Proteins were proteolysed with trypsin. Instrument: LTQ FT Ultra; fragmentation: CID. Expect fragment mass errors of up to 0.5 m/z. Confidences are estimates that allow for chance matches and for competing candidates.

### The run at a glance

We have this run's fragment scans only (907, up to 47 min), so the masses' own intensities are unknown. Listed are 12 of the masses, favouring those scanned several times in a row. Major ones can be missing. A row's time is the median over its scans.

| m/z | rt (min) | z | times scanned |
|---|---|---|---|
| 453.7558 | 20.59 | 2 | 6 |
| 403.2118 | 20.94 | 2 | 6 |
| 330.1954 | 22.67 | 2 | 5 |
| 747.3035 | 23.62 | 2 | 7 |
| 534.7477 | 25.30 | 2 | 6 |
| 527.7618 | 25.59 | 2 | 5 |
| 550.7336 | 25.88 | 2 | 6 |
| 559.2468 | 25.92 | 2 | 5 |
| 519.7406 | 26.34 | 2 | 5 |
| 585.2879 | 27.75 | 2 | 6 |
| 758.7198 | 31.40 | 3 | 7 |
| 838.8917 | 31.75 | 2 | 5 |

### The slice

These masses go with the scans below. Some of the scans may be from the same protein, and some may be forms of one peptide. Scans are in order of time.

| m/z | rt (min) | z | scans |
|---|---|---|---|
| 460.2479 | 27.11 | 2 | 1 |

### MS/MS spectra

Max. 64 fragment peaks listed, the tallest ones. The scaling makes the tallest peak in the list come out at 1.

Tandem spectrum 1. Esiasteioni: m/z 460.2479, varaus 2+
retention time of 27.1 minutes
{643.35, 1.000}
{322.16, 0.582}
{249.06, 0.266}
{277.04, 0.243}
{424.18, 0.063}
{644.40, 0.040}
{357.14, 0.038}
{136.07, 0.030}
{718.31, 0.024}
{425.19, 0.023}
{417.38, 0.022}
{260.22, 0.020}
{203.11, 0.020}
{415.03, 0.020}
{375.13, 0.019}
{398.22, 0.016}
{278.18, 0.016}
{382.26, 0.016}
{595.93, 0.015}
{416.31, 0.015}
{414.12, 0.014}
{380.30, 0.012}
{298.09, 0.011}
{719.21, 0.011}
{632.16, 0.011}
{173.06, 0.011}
Fragment annotation:
y3 +ELR: 417.38
y5 +PE: 643.35
y5^2: 322.16
b2 +YI: 277.04
b3-NH3: 357.14
a2: 249.06
y5 isotope: 644.40
Candidates:
- YIPEELR | probable, 90%

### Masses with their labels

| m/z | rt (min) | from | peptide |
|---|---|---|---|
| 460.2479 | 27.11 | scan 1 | YIPEELR |